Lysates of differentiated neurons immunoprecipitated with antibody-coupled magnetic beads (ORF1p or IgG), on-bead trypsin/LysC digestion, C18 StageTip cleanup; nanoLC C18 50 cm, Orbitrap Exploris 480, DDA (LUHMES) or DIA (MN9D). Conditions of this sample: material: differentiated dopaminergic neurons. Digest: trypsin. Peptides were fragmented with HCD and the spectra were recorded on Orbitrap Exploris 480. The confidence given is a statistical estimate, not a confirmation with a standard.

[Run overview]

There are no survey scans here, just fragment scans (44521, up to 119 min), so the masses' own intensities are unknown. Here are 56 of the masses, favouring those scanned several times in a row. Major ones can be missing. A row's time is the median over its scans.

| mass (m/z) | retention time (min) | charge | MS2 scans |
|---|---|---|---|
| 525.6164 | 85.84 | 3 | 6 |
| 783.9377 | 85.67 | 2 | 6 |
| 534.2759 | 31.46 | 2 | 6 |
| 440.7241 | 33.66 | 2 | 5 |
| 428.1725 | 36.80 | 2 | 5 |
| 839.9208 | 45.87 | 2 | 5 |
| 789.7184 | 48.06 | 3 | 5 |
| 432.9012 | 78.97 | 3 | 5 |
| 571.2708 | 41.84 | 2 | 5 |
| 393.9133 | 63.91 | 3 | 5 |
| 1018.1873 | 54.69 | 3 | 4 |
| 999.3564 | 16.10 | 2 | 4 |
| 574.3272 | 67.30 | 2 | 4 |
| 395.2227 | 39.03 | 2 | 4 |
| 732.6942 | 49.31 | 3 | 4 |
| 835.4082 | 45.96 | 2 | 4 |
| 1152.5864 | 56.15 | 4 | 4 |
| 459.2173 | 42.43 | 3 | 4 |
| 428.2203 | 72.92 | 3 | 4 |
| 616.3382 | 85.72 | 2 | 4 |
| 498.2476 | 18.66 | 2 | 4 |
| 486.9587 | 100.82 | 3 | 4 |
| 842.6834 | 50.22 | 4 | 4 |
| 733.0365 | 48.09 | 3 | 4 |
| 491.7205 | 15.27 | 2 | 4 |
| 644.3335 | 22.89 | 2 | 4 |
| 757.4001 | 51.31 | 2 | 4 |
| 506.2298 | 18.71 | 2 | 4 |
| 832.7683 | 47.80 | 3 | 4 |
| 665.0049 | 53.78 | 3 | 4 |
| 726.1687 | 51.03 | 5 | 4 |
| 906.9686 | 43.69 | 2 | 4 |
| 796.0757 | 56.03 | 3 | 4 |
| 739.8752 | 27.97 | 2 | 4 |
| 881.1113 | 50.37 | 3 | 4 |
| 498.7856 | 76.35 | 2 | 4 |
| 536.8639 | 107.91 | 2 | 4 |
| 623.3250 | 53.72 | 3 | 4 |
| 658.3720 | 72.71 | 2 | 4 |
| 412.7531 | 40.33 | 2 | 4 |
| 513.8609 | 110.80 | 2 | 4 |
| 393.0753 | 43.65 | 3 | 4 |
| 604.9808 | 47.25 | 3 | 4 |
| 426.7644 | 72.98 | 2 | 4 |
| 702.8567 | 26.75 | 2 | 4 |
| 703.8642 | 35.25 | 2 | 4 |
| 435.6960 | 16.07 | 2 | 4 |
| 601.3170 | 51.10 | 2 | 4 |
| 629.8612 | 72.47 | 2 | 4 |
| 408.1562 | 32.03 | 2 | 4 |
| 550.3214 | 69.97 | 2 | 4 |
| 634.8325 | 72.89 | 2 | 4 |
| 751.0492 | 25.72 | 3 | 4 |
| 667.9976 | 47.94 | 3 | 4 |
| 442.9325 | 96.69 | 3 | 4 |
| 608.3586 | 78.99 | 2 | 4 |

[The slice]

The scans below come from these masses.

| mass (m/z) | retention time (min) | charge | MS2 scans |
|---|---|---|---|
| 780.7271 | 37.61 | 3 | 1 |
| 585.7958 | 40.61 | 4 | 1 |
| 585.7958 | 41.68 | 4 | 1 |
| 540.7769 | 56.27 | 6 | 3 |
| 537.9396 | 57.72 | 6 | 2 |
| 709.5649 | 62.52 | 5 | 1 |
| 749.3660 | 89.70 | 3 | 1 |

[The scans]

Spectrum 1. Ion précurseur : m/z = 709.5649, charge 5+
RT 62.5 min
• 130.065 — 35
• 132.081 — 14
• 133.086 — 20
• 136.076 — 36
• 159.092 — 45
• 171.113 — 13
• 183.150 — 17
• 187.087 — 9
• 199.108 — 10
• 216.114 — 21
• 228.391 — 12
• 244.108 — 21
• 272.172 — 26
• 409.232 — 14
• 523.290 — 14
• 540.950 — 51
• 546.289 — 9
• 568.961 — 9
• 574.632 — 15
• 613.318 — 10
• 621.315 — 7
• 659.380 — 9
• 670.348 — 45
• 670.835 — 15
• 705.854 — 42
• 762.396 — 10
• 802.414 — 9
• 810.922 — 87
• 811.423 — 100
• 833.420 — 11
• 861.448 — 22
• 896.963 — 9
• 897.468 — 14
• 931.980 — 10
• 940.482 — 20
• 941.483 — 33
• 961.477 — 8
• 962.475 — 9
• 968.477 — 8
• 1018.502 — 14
Candidates: none found

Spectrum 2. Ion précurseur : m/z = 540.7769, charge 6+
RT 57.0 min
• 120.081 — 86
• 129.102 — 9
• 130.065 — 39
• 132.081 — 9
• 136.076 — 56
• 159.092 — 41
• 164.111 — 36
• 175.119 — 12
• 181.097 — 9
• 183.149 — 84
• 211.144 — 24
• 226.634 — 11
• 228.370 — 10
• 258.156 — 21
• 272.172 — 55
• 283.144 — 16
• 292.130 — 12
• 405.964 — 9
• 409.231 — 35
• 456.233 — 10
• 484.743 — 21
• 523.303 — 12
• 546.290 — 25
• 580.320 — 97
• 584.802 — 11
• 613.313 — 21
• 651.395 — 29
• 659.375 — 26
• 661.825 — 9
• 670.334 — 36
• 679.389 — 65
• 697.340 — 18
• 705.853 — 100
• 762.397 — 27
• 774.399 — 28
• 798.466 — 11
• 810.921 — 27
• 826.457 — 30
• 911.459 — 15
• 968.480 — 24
Candidates:
1) RTPPAGVFYQGWSATPIANGSLGHDIHHPR (0.99)
Assignments: Imm-F (120.081) | Imm-Y (136.076) | Imm-W (159.092) | y1 (175.119) | int(PI-CO) (183.149) | int(PI) (211.144) | b4++ (226.634) | b2 (258.156) | y2 (272.172) | int(YQ) (292.130) | y3 (409.231) | y7++ (456.233) | y8++ (484.743) | b5 (523.303) | y4 (546.290) | b6 (580.320) | y10++ (584.802) | y11++ (613.313) | a7 (651.395) | y5 (659.375) | y12-NH3++ (661.825) | y12++ (670.334) | b7 (679.389) | y13-NH3++ (697.340) | y13++ (705.853) | y14++ (762.397) | y6 (774.399) | a8 (798.466) | y15++ (810.921) | b8 (826.457) | y7 (911.459) | y8 (968.480)

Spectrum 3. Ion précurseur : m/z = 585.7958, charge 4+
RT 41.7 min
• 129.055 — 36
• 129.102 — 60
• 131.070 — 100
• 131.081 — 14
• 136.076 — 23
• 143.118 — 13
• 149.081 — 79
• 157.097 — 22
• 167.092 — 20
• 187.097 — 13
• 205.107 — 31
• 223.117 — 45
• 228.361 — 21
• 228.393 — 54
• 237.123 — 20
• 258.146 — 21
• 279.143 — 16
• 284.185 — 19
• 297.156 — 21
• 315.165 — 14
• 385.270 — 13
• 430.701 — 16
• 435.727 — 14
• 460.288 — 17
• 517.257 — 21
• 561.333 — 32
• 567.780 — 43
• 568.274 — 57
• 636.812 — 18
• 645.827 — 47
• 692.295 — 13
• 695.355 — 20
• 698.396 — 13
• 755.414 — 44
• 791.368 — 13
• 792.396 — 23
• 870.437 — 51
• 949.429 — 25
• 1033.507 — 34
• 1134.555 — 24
Candidates:
1) KYSQGN(deam)VTAVGVTYDGHTALTR via the M+1 peak (0.65)
2) KYSQ(deam)GNVTAVGVTYDGHTALTR via the M+1 peak (0.20)
Assignments under the best match: Imm-Y (136.076) | int(GVT) (258.146) | y8++ (435.727) | y4 (460.288) | y9++ (517.257) | y5 (561.333) | y10++ (567.780) | y12++ (645.827) | y13++ (695.355) | y6 (698.396) | y7 (755.414) | y8 (870.437) | y9 (1033.507) | y10 (1134.555)

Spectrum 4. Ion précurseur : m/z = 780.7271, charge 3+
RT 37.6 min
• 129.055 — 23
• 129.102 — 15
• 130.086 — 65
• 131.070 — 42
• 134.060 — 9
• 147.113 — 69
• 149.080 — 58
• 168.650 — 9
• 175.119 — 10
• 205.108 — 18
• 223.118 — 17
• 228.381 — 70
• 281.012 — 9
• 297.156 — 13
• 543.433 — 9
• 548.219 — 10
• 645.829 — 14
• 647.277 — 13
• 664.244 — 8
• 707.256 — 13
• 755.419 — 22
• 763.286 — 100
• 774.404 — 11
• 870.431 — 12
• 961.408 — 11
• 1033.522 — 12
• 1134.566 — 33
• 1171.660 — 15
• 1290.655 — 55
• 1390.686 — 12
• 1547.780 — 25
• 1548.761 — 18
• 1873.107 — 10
Candidates:
1) KYSQGN(deam)VTAVGVTYDGHTALTR via the M+1 peak (0.65)
2) KYSQ(deam)GNVTAVGVTYDGHTALTR via the M+1 peak (0.15)
3) KYSQGNVTAVGVTYDGHTALTR via the M+2 peak (0.05)
A deamidated peptide is hard to tell from a heavier isotope of the unmodified one.
Assignments under the best match: y1 (175.119) | y12++ (645.829) | y7 (755.419) | prec-H2O+++ (774.404) | y8 (870.431) | y9 (1033.522) | y10 (1134.566) | y12 (1290.655)

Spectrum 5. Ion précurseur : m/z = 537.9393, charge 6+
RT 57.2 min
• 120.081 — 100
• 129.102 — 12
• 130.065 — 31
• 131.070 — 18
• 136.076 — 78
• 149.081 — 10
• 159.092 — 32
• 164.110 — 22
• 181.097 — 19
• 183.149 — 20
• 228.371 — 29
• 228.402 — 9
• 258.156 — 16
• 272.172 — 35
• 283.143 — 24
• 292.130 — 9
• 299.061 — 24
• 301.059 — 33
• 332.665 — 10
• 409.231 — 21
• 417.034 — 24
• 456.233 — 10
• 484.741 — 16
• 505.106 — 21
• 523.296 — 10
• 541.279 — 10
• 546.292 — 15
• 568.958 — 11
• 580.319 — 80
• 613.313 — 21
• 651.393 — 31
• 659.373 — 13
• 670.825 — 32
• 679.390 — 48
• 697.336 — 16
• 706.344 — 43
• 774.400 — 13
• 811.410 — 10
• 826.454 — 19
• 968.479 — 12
Compared with scan 2, the neutral mass is about 17.03 Da lighter. The peaks in common include scan 2's y3, y4, y5, y6, y7++, y8, y8++ and y11++. Shifted by that mass, divided by the ion's charge: scan 2's y13++ to 697.336.
Candidates:
1) RTPPAGVFYQGWSATPIAN(-nh3)GSLGHDIHHPR (0.70)
Assignments: Imm-F (120.081) | Imm-Y (136.076) | Imm-W (159.092) | b2 (258.156) | y2 (272.172) | int(YQ) (292.130) | y3 (409.231) | y7++ (456.233) | y8++ (484.741) | b5 (523.296) | y9++ (541.279) | y4 (546.292) | y16+++ (568.958) | b6 (580.319) | y11++ (613.313) | a7 (651.393) | y5 (659.373) | b7 (679.390) | y13++ (697.336) | y6 (774.400) | b8 (826.454) | y8 (968.479)

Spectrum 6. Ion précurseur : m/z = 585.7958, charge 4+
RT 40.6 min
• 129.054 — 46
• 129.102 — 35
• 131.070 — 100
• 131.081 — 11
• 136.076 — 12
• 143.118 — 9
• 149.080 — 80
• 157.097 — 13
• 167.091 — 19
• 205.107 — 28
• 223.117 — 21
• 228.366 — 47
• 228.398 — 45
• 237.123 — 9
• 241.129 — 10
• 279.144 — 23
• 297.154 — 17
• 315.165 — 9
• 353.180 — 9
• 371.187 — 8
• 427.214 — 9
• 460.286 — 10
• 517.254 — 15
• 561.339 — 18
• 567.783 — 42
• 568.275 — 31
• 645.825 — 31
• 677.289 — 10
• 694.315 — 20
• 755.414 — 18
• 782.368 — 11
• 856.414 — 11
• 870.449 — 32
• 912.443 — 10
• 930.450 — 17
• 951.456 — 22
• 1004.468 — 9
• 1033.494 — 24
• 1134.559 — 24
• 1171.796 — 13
Candidates:
1) KYSQGN(deam)VTAVGVTYDGHTALTR via the M+1 peak (0.70)
2) KYSQ(deam)GNVTAVGVTYDGHTALTR via the M+1 peak (0.15)
Assignments under the best match: Imm-Y (136.076) | y8-NH3++ (427.214) | y4 (460.286) | y9++ (517.254) | y5 (561.339) | y10++ (567.783) | y12++ (645.825) | y7 (755.414) | y8 (870.449) | y9 (1033.494) | y10 (1134.559)

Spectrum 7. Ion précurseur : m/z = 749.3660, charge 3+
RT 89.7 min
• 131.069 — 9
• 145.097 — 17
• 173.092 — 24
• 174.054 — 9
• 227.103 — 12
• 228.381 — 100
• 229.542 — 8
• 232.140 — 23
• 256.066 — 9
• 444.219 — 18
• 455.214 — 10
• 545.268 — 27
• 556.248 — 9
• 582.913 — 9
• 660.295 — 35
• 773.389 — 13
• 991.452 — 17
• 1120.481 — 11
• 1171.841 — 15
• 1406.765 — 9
Candidates:
1) TATPEIDLTTLEWIDTPDGR via the M+2 peak (0.90)
Assignments: a2 (145.097) | b2 (173.092) | int(PE) (227.103) | y2 (232.140) | y4 (444.219) | int(PEID) (455.214) | y5 (545.268) | y6 (660.295)

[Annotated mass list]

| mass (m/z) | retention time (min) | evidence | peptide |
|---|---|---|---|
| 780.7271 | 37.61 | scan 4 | KYSQGN(deam)VTAVGVTYDGHTALTR via the M+1 peak (uncertain) |
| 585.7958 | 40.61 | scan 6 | KYSQGN(deam)VTAVGVTYDGHTALTR via the M+1 peak (uncertain) |
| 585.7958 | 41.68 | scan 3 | KYSQGN(deam)VTAVGVTYDGHTALTR via the M+1 peak (uncertain) |
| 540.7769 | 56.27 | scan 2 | RTPPAGVFYQGWSATPIANGSLGHDIHHPR |
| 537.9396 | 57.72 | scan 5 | RTPPAGVFYQGWSATPIAN(-nh3)GSLGHDIHHPR (uncertain) |
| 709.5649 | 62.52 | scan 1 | not assigned |
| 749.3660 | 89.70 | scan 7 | TATPEIDLTTLEWIDTPDGR via the M+2 peak |